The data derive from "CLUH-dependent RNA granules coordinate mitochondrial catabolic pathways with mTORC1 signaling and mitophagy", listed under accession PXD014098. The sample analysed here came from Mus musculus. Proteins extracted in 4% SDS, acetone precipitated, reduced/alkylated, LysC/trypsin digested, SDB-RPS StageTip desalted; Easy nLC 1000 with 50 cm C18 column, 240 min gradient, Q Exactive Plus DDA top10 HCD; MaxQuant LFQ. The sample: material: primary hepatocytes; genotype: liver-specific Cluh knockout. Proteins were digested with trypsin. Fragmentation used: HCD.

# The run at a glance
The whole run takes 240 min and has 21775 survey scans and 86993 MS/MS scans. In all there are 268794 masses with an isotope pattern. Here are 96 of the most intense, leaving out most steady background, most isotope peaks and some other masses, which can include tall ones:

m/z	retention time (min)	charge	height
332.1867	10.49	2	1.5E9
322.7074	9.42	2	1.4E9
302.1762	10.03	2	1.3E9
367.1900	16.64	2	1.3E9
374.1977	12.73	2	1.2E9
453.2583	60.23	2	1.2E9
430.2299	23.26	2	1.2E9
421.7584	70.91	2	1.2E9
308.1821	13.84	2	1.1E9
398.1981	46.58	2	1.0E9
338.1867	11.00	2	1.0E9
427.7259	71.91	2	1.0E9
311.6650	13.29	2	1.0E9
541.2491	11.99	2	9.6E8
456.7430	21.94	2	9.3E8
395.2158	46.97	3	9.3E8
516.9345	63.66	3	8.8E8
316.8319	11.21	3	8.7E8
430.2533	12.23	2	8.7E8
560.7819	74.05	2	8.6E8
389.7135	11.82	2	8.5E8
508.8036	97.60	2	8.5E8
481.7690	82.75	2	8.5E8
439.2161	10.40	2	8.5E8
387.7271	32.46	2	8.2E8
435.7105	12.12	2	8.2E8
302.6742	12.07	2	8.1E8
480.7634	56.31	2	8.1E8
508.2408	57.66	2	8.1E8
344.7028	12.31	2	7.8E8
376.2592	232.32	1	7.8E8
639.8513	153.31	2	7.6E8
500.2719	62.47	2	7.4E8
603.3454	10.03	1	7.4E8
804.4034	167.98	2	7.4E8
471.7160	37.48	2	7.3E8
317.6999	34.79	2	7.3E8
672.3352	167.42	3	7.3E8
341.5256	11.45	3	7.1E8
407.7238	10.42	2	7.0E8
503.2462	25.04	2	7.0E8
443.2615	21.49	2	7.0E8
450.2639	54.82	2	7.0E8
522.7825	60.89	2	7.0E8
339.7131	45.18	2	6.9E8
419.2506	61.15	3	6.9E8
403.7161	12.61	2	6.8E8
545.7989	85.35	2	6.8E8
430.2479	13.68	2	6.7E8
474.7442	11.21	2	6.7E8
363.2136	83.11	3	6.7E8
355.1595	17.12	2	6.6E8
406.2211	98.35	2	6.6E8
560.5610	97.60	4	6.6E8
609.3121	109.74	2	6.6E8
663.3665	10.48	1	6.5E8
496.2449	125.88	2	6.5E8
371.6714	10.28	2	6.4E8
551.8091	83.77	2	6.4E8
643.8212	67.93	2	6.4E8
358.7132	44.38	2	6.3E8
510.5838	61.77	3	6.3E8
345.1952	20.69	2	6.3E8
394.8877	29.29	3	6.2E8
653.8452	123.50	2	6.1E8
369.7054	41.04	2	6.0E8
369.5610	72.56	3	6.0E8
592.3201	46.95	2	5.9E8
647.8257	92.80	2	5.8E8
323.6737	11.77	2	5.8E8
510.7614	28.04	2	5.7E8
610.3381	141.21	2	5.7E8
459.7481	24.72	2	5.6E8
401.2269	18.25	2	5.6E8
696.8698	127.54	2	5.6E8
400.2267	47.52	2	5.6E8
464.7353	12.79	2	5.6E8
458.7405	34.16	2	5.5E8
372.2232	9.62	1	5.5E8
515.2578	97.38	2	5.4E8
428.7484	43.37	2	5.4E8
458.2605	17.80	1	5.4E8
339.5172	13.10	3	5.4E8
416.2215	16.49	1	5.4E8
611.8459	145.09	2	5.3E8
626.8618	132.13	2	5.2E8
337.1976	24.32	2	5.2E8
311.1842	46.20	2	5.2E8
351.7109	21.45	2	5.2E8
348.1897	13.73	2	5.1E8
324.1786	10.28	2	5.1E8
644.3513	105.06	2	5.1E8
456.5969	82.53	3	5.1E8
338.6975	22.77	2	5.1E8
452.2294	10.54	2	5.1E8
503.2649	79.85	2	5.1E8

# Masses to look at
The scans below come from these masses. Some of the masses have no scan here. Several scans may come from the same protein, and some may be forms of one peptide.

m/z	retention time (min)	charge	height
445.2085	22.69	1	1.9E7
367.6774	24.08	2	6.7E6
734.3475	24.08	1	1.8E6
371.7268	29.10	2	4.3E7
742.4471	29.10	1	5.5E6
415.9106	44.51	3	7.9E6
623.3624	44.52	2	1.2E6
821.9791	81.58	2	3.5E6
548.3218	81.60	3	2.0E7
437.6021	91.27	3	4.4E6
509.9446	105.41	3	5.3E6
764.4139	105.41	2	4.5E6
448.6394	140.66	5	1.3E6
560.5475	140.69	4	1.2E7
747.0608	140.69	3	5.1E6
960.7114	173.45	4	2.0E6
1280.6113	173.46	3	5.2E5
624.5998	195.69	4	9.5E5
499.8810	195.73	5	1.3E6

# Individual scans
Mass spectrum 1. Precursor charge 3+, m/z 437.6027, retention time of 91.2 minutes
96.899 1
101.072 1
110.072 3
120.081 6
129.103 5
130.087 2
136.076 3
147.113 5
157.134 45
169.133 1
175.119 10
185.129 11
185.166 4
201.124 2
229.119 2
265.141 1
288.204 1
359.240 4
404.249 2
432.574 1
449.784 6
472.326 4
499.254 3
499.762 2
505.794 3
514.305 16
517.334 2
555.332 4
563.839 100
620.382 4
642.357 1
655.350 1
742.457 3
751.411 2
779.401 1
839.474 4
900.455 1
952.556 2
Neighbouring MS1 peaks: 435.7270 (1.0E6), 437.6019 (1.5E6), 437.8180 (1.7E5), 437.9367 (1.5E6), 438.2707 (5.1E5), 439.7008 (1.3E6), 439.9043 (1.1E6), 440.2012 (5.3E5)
Labelled peaks: {"imm(Q)": 101.072, "a2": 157.134, "y1": 175.119, "b2": 185.129, "internal VE-CO": 201.124, "internal VE": 229.119, "y2": 288.204, "y3": 359.240, "y8++": 449.784, "y4": 472.326, "y9-NH3++": 505.794, "y9++": 514.305, "y10++": 563.839, "y11++": 620.382, "y7": 742.457, "b8": 839.474, "b9": 952.556}
Ranked matches:
- AIVERAAQLAIR | very high
Source protein: Large ribosomal subunit protein eL32 (Rpl32, P62911) (or a close relative)

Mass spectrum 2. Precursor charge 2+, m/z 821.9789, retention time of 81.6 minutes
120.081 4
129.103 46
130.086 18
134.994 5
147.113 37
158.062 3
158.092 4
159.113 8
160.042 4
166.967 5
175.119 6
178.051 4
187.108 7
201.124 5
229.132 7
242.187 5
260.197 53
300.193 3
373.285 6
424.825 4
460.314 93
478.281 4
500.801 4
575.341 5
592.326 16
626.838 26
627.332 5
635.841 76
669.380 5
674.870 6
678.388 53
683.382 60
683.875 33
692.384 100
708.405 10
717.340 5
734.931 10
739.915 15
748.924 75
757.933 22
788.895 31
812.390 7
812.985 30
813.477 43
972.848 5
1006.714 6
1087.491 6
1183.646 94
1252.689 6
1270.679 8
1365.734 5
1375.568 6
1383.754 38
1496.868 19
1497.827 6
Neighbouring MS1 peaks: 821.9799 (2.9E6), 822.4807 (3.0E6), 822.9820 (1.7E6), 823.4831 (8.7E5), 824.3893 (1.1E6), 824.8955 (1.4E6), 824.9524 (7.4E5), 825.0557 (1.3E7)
Labelled peaks: {"y1-H2O": 129.103, "y1-NH3": 130.086, "y1": 147.113, "internal SI": 201.124, "y2-H2O": 242.187, "y2": 260.197, "y3": 373.285, "y4": 460.314, "y5": 575.341, "b10++": 592.326, "b11-H2O++": 626.838, "b11-NH3++": 627.332, "b11++": 635.841, "b12-H2O++": 683.382, "b12-NH3++": 683.875, "b12++": 692.384, "y12++": 708.405, "b13-H2O++": 739.915, "b13++": 748.924, "y13++": 757.933, "b10": 1183.646, "b11": 1270.679, "b12": 1383.754, "y13-NH3": 1497.827}
Ranked matches:
- KVQQSREVIDSIIK | very high
Source protein: Histidine ammonia-lyase (Hal, P35492)

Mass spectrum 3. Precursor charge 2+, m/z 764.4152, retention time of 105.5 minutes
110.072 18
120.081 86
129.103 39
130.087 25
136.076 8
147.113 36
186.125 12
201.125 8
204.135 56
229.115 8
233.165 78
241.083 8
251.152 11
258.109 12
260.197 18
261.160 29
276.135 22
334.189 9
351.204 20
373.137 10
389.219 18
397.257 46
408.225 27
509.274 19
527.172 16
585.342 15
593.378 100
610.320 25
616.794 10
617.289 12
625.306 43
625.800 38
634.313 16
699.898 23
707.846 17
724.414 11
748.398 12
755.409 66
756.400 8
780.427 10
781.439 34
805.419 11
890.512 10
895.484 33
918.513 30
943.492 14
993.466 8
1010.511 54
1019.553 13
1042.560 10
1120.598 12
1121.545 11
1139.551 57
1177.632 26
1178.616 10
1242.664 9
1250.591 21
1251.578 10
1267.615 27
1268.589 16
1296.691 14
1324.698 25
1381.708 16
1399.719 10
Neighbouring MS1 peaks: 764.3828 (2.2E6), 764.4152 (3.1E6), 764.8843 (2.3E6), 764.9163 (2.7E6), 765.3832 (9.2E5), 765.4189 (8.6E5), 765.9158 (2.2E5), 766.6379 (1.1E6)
Labelled peaks: {"imm(F)": 120.081, "y1-H2O": 129.103, "y1-NH3": 130.087, "imm(Y)": 136.076, "y1": 147.113, "y2-H2O": 186.125, "y2": 204.135, "y3": 351.204, "y4": 408.225, "y5": 509.274, "b5": 585.342, "y6": 610.320, "y13++": 699.898, "b6": 748.398, "p-H2O++": 755.409, "y8": 780.427, "b7": 805.419, "a8": 890.512, "b8": 918.513, "y9": 943.492, "b9": 1019.553, "y10": 1042.560, "b10": 1120.598, "b11": 1177.632, "y12": 1242.664, "a12": 1296.691, "b12": 1324.698, "b13": 1381.708}
Ranked matches:
- ERTVVYGITTGFGK | very high
Source protein: Histidine ammonia-lyase (Hal, P35492)
Apparently also in the isolation window: LFQEDNGMPVHLK [z=2] - y2 260.197, b2 261.160, b3 389.219, y3 397.257, y5 593.378, y6 724.414, y7 781.439, y8 895.484, y9 1010.511, y10 1139.551, y11 1267.615

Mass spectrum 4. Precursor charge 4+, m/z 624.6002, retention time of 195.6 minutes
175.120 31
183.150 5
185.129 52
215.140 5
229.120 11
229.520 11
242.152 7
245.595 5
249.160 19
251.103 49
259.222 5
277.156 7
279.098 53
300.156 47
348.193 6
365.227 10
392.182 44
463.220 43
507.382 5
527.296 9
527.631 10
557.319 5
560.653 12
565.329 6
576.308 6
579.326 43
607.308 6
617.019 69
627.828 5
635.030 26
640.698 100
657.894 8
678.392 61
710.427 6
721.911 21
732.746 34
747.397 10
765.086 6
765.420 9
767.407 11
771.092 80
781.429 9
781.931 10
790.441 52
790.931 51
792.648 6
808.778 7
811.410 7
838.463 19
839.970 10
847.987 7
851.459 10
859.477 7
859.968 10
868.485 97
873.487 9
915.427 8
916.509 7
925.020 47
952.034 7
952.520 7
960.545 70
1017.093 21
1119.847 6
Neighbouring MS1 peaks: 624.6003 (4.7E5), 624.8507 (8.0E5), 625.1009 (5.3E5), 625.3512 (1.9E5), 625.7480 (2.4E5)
Labelled peaks: {"y1": 175.120, "b2": 185.129, "internal LD": 229.120, "internal AIG": 242.152, "internal YL-CO": 249.160, "internal DY-CO": 251.103, "internal YL": 277.156, "internal DY": 279.098, "b3": 300.156, "internal YLA": 348.193, "y5++": 365.227, "internal LDY": 392.182, "b4": 463.220, "b10++": 527.296, "y9++": 565.329, "b5": 576.308, "y15+++": 579.326, "y16+++": 617.019, "y17+++": 640.698, "y18+++": 678.392, "y12++": 721.911, "y19+++": 732.746, "y20+++": 771.092, "y13-H2O++": 781.429, "y13-NH3++": 781.931, "y13++": 790.441, "y21+++": 808.778, "y14++": 839.970, "y15-H2O++": 859.477, "y15-NH3++": 859.968, "y15++": 868.485, "b9": 916.509, "y16++": 925.020, "y17-NH3++": 952.034, "y17++": 960.545, "y18++": 1017.093}
Ranked matches:
- ALDYLAIGVHELAAISERRIER | very high
Source protein: Histidine ammonia-lyase (Hal, P35492)

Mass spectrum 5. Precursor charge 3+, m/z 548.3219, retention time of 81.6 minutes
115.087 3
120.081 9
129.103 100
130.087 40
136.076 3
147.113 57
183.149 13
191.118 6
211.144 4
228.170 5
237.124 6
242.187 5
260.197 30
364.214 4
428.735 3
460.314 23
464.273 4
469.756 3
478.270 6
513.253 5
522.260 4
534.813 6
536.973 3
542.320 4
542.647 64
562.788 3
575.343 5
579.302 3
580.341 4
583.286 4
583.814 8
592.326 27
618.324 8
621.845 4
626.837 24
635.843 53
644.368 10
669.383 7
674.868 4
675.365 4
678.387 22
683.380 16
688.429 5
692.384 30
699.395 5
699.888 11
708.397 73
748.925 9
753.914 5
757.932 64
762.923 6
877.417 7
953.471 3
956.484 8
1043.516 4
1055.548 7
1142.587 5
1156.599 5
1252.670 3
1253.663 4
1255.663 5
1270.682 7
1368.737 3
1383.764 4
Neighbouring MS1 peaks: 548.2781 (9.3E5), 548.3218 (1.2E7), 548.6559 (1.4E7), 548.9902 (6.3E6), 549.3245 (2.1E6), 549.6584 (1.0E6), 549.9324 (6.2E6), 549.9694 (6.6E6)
Same neutral mass as scan 2, in a different charge state and at about the same time. Recurring here: scan 2's b12++, b13++, y1, y2, y4, y5, y12++ and y13++.
Labelled peaks: {"y1-H2O": 129.103, "y1-NH3": 130.087, "y1": 147.113, "b2-NH3": 211.144, "b2": 228.170, "y2-H2O": 242.187, "y2": 260.197, "b6++": 364.214, "b7++": 428.735, "y4": 460.314, "b8-NH3++": 469.756, "b8++": 478.270, "b9++": 534.813, "p-H2O+++": 542.320, "p-NH3+++": 542.647, "y5": 575.343, "y10++": 580.341, "b10-NH3++": 583.814, "b10++": 592.326, "b11-H2O++": 626.837, "b11++": 635.843, "y11++": 644.368, "b12-H2O++": 683.380, "y6": 688.429, "b12++": 692.384, "y12-H2O++": 699.395, "y12-NH3++": 699.888, "y12++": 708.397, "b13++": 748.925, "y13++": 757.932, "b11-H2O": 1252.670, "b11-H2O isotope": 1253.663, "b11": 1270.682, "b12": 1383.764}
Ranked matches:
- KVQQSREVIDSIIK | very high
Source protein: Histidine ammonia-lyase (Hal, P35492)

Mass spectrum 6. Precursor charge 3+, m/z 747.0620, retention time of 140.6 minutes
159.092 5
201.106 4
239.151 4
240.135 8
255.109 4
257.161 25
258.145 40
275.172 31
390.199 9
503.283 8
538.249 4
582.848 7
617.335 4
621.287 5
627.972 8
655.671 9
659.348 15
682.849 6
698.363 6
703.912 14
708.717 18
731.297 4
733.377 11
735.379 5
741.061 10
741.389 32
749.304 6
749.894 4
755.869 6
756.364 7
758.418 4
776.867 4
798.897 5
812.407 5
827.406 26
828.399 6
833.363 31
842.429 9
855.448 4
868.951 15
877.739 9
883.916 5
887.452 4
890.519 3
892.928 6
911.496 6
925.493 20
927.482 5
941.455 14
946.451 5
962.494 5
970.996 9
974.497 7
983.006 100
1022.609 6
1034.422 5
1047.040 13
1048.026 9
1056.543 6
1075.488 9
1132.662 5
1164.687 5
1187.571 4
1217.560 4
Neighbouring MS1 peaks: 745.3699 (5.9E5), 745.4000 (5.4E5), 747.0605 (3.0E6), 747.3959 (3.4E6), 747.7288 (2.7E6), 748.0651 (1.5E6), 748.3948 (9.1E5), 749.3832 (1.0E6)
Labelled peaks: {"b2-NH3": 255.109, "y2-H2O": 257.161, "y2-NH3": 258.145, "y2": 275.172, "y3": 390.199, "y4": 503.283, "b9++": 538.249, "y10++": 582.848, "b5": 621.287, "y12++": 703.912, "y18+++": 708.717, "p-H2O+++": 741.061, "p-NH3+++": 741.389, "b13++": 755.869, "b13++ isotope": 756.364, "b14++": 812.407, "b7": 833.363, "b15++": 868.951, "b16++": 925.493, "b8": 946.451, "b17-NH3++": 974.497, "b17++": 983.006, "y8": 1022.609, "b18++": 1047.040, "b9": 1075.488, "y10": 1164.687, "b11": 1217.560}
Ranked matches:
- DRFMAPDIEAAHRLLLDQK | very high
Source protein: Histidine ammonia-lyase (Hal, P35492)

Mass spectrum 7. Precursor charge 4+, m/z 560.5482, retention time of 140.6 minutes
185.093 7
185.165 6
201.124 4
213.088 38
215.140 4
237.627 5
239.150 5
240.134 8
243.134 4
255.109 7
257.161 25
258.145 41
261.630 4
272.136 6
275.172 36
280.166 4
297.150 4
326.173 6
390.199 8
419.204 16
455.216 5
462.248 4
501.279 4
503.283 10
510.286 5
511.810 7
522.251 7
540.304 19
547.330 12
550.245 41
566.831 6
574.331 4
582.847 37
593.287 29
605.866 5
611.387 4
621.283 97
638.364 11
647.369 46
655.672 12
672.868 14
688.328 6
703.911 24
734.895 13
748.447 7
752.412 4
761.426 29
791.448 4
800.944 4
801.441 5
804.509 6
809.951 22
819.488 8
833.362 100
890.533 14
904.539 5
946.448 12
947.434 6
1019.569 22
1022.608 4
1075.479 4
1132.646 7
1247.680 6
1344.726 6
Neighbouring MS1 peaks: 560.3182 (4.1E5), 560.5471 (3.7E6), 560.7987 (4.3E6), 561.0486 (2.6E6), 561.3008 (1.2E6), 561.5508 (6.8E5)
The same neutral mass as scan 6, in a different charge state and at about the same time. The peaks in common include that scan's b7, b8, y2, y3, y4, y8, y10++ and y12++.
Labelled peaks: {"internal PD-CO": 185.093, "internal PD": 213.088, "internal IE-CO": 215.140, "internal IE": 243.134, "b2-NH3": 255.109, "y2-H2O": 257.161, "y2-NH3": 258.145, "b2": 272.136, "y2": 275.172, "internal PDI": 326.173, "y3": 390.199, "b3": 419.204, "internal PDIE": 455.216, "y4": 503.283, "y8++": 511.810, "a4": 522.251, "y14+++": 540.304, "y9++": 547.330, "b4": 550.245, "y10-NH3++": 574.331, "y10++": 582.847, "a5": 593.287, "b5": 621.283, "y11-H2O++": 638.364, "y11++": 647.369, "b17+++": 655.672, "y12++": 703.911, "y13-H2O++": 752.412, "y13++": 761.426, "y14-H2O++": 800.944, "y14-NH3++": 801.441, "y14++": 809.951, "b7": 833.362, "b8": 946.448, "y8": 1022.608}
Ranked matches:
- DRFMAPDIEAAHRLLLDQK | very high
Source protein: Histidine ammonia-lyase (Hal, P35492)

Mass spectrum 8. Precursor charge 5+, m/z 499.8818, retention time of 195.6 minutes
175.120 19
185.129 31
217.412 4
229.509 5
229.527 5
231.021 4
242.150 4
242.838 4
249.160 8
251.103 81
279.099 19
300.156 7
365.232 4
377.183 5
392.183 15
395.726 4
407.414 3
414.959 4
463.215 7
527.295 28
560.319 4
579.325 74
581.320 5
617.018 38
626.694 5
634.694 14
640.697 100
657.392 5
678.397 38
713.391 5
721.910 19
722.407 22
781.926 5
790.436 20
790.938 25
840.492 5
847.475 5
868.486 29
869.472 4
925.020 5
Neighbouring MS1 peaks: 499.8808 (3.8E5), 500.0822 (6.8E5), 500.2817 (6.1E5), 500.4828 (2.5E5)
Same neutral mass as scan 4, in a different charge state and at about the same time. The peaks in common include scan 4's y12++, y13++, y15++, y15+++, y16++, y16+++, y17+++ and y18+++.
Labelled peaks: {"y1": 175.120, "b2": 185.129, "internal AIG": 242.150, "internal DY-CO": 251.103, "internal DY": 279.099, "b3": 300.156, "y5++": 365.232, "internal LDY": 392.183, "b4": 463.215, "b10++": 527.295, "y14+++": 560.319, "y15+++": 579.325, "y16+++": 617.018, "y17+++": 640.697, "y11++": 657.392, "y18+++": 678.397, "y12-NH3++": 713.391, "y12++": 721.910, "y12++ isotope": 722.407, "y13-NH3++": 781.926, "y13++": 790.436, "y13++ isotope": 790.938, "y6-H2O": 840.492, "y15++": 868.486, "y16++": 925.020}
Ranked matches:
- ALDYLAIGVHELAAISERRIER | very high
Source protein: Histidine ammonia-lyase (Hal, P35492)

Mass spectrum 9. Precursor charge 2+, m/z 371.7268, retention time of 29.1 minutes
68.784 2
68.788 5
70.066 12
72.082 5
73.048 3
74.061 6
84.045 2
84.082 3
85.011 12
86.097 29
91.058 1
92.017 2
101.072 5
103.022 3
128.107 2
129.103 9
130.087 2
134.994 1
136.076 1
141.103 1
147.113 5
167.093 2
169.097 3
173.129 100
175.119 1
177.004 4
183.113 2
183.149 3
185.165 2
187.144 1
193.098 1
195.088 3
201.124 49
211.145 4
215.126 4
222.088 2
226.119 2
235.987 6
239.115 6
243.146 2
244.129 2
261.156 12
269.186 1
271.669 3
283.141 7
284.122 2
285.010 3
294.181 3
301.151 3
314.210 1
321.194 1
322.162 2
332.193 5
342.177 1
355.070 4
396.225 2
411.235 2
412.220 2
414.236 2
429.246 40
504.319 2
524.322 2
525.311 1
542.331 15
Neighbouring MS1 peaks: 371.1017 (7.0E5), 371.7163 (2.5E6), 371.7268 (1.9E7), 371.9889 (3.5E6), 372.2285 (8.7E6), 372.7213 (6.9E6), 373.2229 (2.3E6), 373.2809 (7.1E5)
Labelled peaks: {"imm(P)": 70.066, "imm(V)": 72.082, "a1": 74.061, "imm(K-NH3)": 84.082, "imm(L/I)": 86.097, "y1-H2O": 129.103, "y1-NH3": 130.087, "internal PA-CO": 141.103, "y1": 147.113, "internal PA": 169.097, "a2": 173.129, "b2-H2O": 183.113, "internal IP-CO": 183.149, "b2": 201.124, "internal IP": 211.145, "y4++": 215.126, "y2-H2O": 243.146, "y2-NH3": 244.129, "y2": 261.156, "y5++": 271.669, "internal PAN": 283.141, "b3": 314.210, "y3": 332.193, "internal IPAN": 396.225, "y4-H2O": 411.235, "y4-NH3": 412.220, "y4": 429.246, "y5": 542.331}
Ranked matches:
- TVIPANK | very high
Source protein: Histidine ammonia-lyase (Hal, P35492)

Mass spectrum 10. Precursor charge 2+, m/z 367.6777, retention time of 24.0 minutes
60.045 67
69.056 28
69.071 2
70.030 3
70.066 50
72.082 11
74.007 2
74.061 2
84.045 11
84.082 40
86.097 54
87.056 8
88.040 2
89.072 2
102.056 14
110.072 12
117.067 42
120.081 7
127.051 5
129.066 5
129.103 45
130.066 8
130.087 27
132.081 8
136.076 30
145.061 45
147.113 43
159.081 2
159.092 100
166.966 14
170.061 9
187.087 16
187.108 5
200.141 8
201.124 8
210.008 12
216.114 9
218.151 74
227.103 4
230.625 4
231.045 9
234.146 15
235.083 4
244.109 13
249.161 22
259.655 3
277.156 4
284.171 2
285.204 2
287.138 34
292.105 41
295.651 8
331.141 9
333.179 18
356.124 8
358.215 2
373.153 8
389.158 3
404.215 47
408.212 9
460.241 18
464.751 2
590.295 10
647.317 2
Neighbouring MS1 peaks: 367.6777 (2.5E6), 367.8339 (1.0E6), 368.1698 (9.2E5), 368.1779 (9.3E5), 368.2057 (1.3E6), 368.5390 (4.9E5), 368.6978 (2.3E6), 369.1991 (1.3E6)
Labelled peaks: {"a1": 60.045, "imm(K-NH3)": 84.082, "imm(D)": 88.040, "a2": 117.067, "b2-H2O": 127.051, "y1-H2O": 129.103, "y1-NH3": 130.087, "b2": 145.061, "y1": 147.113, "imm(W)": 159.092, "y2-H2O": 200.141, "y2-NH3": 201.124, "internal GW-CO": 216.114, "y2": 218.151, "internal GW": 244.109, "y5-NH3++": 287.138, "y5++": 295.651, "b3": 331.141, "y3": 333.179, "internal WAD": 373.153, "y4": 404.215, "y5": 590.295, "y6": 647.317}
Ranked matches:
- SGWADAK | very high
Source protein: Histidine ammonia-lyase (Hal, P35492)

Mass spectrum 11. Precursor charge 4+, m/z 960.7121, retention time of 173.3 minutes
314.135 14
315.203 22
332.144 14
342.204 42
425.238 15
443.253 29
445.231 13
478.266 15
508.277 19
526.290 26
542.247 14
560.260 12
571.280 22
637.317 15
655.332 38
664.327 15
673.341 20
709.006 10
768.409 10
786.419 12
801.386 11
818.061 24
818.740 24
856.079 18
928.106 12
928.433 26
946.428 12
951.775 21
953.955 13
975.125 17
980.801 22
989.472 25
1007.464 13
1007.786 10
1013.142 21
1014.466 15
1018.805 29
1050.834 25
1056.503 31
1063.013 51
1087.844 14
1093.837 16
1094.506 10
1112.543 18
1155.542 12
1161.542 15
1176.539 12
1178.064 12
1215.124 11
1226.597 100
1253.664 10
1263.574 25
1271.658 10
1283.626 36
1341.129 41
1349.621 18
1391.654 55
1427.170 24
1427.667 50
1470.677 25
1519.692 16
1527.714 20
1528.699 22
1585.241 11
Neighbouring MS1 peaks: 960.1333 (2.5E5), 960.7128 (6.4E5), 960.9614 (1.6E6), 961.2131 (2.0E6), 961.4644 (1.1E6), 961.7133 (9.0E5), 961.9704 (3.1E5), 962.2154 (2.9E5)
Labelled peaks: {"internal TTE-H2O": 314.135, "y3": 315.203, "internal TTE": 332.144, "b3": 342.204, "b4-H2O": 425.238, "b4": 443.253, "internal ITTE": 445.231, "y4": 478.266, "b5-H2O": 526.290, "y10++": 560.260, "b6-H2O": 655.332, "y6": 664.327, "b6": 673.341, "y20+++": 709.006, "b7-H2O": 768.409, "b7": 786.419, "y7": 801.386, "y23+++": 818.061, "y24+++": 856.079, "y26+++": 928.106, "y26+++ isotope": 928.433, "y27+++": 951.775, "y18++": 953.955, "y28+++": 980.801, "y19++": 989.472, "y29+++": 1018.805, "y30+++": 1056.503, "y20++": 1063.013, "y21++": 1112.543, "y11": 1176.539, "y22++": 1178.064, "y23++": 1226.597, "y12": 1263.574, "y24++": 1283.626, "y25++": 1341.129, "y26++": 1391.654, "y27++": 1427.170, "y27++ isotope": 1427.667, "y28++": 1470.677, "y29++": 1527.714}
Ranked matches:
- DIITTELNSATDNPMVFASRGETISGGNFHGEYPAK | very high
Source protein: Histidine ammonia-lyase (Hal, P35492)

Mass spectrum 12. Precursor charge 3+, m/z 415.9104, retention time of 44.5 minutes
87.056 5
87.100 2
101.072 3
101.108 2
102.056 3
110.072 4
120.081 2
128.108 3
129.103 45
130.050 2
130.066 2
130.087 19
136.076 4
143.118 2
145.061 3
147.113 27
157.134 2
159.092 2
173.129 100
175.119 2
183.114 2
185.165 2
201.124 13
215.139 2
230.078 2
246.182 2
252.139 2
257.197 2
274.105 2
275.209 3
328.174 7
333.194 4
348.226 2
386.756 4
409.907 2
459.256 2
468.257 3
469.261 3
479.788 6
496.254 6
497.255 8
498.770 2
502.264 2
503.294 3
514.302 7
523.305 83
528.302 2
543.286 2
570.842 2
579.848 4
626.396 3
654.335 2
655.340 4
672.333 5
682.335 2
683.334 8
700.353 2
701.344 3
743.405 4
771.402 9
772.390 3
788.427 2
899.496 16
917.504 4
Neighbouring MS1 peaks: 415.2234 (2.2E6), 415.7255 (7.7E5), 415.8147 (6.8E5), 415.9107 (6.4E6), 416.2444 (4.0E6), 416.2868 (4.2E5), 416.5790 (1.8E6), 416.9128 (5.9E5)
Labelled peaks: {"imm(K)": 101.108, "imm(E)": 102.056, "y1-H2O": 129.103, "y1-NH3": 130.087, "internal SG": 145.061, "y1": 147.113, "a2": 173.129, "b2-H2O": 183.114, "b2": 201.124, "y2-H2O": 257.197, "internal SGE": 274.105, "y2": 275.209, "y6++": 386.756, "p-H2O+++": 409.907, "y8++": 479.788, "y9-H2O++": 514.302, "y9++": 523.305, "y10-H2O++": 570.842, "y10++": 579.848, "b7": 743.405}
Ranked matches:
- SLSGELREVKK | very high
Source protein: Cell division cycle and apoptosis regulator protein 1 (Ccar1, Q8CH18)

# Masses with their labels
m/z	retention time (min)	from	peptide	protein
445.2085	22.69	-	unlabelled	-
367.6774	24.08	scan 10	SGWADAK	Hal
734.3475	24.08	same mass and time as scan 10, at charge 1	SGWADAK	Hal
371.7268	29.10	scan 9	TVIPANK	Hal
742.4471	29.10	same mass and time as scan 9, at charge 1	TVIPANK	Hal
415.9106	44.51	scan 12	SLSGELREVKK	Ccar1
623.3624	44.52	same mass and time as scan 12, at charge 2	SLSGELREVKK	Ccar1
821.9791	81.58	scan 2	KVQQSREVIDSIIK	Hal
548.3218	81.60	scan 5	KVQQSREVIDSIIK	Hal
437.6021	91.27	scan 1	AIVERAAQLAIR	Rpl32 (or a close relative)
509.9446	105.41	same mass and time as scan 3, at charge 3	ERTVVYGITTGFGK	Hal
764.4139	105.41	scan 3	ERTVVYGITTGFGK	Hal
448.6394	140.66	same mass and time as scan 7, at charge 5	DRFMAPDIEAAHRLLLDQK	Hal
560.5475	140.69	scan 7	DRFMAPDIEAAHRLLLDQK	Hal
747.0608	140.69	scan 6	DRFMAPDIEAAHRLLLDQK	Hal
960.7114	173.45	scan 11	DIITTELNSATDNPMVFASRGETISGGNFHGEYPAK	Hal
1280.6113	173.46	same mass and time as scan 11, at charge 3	DIITTELNSATDNPMVFASRGETISGGNFHGEYPAK	Hal
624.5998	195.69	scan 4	ALDYLAIGVHELAAISERRIER	Hal
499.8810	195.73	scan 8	ALDYLAIGVHELAAISERRIER	Hal

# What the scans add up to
- Scans 2, 3, 4, 5, 6, 7, 8, 9, 10 and 11: 7 peptides of Histidine ammonia-lyase (Hal, P35492). These scans cover residues 145-172, 176-182, 278-284, 416-473 and 593-611 of its 657 residues.